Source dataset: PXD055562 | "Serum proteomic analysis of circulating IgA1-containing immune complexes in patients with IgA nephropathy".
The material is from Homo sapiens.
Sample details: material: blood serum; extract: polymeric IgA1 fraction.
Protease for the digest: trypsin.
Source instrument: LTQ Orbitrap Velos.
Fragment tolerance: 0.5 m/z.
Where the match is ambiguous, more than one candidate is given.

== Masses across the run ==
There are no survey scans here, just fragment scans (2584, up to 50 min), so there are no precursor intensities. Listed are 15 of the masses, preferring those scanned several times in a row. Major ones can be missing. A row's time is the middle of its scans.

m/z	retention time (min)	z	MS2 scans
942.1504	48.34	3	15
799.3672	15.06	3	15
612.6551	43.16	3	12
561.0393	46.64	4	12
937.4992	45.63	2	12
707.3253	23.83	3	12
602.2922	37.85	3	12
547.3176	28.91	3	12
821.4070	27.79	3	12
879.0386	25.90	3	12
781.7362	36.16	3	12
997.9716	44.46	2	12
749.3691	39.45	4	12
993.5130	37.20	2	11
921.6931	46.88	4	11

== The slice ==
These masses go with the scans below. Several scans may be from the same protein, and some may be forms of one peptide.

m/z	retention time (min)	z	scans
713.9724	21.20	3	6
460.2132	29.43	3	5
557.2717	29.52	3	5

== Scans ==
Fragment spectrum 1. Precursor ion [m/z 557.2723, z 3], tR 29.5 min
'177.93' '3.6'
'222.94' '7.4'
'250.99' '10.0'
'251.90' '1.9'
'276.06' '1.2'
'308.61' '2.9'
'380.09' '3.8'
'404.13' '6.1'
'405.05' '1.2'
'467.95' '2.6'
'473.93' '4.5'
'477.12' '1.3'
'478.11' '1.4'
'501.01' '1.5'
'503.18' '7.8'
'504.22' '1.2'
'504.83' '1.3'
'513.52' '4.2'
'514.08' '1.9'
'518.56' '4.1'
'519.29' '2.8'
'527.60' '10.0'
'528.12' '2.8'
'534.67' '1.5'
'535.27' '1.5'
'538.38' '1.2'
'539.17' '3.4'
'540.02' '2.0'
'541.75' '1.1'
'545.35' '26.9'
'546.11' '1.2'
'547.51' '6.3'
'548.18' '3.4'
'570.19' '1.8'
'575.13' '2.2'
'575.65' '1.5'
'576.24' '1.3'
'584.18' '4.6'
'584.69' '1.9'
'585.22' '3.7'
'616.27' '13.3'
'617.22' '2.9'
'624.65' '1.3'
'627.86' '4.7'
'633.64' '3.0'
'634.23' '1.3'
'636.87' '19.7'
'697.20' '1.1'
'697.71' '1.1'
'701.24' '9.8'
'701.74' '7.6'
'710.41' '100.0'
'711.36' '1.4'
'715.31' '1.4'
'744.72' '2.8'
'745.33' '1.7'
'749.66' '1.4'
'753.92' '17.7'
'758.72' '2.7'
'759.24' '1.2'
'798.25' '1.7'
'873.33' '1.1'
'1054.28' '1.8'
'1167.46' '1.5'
Identified fragments: 710.41 = y12^2; 636.87 = y11^2; 753.92 = y13^2; 616.27 = y5; 527.60 = b9^2; 250.99 = b2; 701.24 = y12-H2O^2; 503.18 = y4; 222.94 = a2; 404.13 = y3; 627.86 = y11-H2O^2; 473.93 = y12^3; 380.09 = b3-H2O; 633.64 = b11^2; 617.22 = y5 13C; 308.61 = y5^2; 575.13 = b10-H2O^2; 504.22 = y4 13C; 405.05 = y3 13C
Rank 1: YSFCTDHTVLVQTR
Confidence: 99%
Alternative assignments: nothing close

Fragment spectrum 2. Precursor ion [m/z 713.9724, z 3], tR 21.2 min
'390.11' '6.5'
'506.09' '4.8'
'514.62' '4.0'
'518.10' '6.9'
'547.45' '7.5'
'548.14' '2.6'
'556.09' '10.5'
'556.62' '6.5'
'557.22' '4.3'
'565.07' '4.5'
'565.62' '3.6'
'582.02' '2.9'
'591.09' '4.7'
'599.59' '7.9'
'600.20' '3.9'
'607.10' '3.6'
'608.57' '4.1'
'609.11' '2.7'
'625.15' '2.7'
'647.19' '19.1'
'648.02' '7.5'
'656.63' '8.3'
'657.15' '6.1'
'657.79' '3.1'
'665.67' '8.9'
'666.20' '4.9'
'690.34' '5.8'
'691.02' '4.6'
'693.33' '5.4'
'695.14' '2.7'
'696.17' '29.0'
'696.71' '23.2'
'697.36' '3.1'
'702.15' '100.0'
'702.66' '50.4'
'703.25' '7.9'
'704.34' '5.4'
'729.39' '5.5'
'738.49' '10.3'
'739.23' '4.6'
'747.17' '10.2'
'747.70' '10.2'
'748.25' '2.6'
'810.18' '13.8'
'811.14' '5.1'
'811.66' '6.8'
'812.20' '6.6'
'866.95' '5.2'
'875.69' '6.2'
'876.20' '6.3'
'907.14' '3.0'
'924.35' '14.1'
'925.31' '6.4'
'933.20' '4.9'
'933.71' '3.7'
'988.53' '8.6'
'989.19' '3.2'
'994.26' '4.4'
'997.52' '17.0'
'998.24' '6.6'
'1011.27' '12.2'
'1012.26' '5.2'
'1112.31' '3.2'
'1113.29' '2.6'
Identified fragments: 702.15 = y12^2; 647.19 = y5; 997.52 = b17^2 or y17-H2O^2; 924.35 = y7; 810.18 = y6; 1011.27 = y8; 556.09 = b10-H2O^2; 738.49 = b13-H2O^2 or b13-NH3^2; 747.17 = b13^2; 665.67 = b12^2; 988.53 = b17-H2O^2; 656.63 = b12-H2O^2; 648.02 = y5 13C; 518.10 = y4; 390.11 = y3; 925.31 = y7 13C; 1012.26 = y8 13C; 811.14 = y6 13C; 994.26 = y8-NH3; 514.62 = b9^2
Rank 1: QDGHLWCSTTSNYEQDQK
Confidence: 99%
Alternative assignments: nothing close

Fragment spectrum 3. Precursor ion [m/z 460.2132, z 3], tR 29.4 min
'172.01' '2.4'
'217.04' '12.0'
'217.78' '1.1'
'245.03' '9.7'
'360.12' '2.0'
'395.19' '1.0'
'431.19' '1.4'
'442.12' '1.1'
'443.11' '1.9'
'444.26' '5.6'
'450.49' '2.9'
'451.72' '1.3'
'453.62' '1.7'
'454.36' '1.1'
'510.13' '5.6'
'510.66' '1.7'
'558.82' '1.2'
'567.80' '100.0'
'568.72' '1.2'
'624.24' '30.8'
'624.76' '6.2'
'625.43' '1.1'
Identified fragments: 567.80 = y10^2; 217.04 = a2; 245.03 = b2; 444.26 = y4-NH3; 510.13 = b9^2; 360.12 = y3
Rank 1: DECLISQETANR
Confidence: 60%
Alternative assignments: nothing close

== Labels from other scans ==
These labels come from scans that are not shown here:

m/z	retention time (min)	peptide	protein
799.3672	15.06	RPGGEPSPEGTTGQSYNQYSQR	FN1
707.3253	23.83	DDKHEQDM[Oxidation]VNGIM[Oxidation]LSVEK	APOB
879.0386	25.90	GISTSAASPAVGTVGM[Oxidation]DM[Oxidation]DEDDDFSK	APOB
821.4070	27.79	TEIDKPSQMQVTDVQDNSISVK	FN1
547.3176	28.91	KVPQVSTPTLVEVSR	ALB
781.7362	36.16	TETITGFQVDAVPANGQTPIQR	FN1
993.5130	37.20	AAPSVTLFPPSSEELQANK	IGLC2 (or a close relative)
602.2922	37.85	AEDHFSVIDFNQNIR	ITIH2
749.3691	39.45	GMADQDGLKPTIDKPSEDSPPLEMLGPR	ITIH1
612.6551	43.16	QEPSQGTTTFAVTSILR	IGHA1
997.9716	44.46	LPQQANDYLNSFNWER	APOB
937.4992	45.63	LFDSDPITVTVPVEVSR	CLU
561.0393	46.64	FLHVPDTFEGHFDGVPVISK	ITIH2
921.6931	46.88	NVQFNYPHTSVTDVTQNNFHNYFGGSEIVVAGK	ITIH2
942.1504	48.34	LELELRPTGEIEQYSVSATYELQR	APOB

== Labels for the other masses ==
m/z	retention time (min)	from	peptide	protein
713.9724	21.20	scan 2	QDGHLWCSTTSNYEQDQK	FN1
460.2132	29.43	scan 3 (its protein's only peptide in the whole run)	DECLISQETANR (uncertain)	THAP6, if the peptide is right (rests on one peptide)
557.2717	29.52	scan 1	YSFCTDHTVLVQTR	FN1

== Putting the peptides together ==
- Scans 1 and 2: 2 peptides of Fibronectin (FN1, P02751). These scans cover residues 380-411 of its 2477 residues.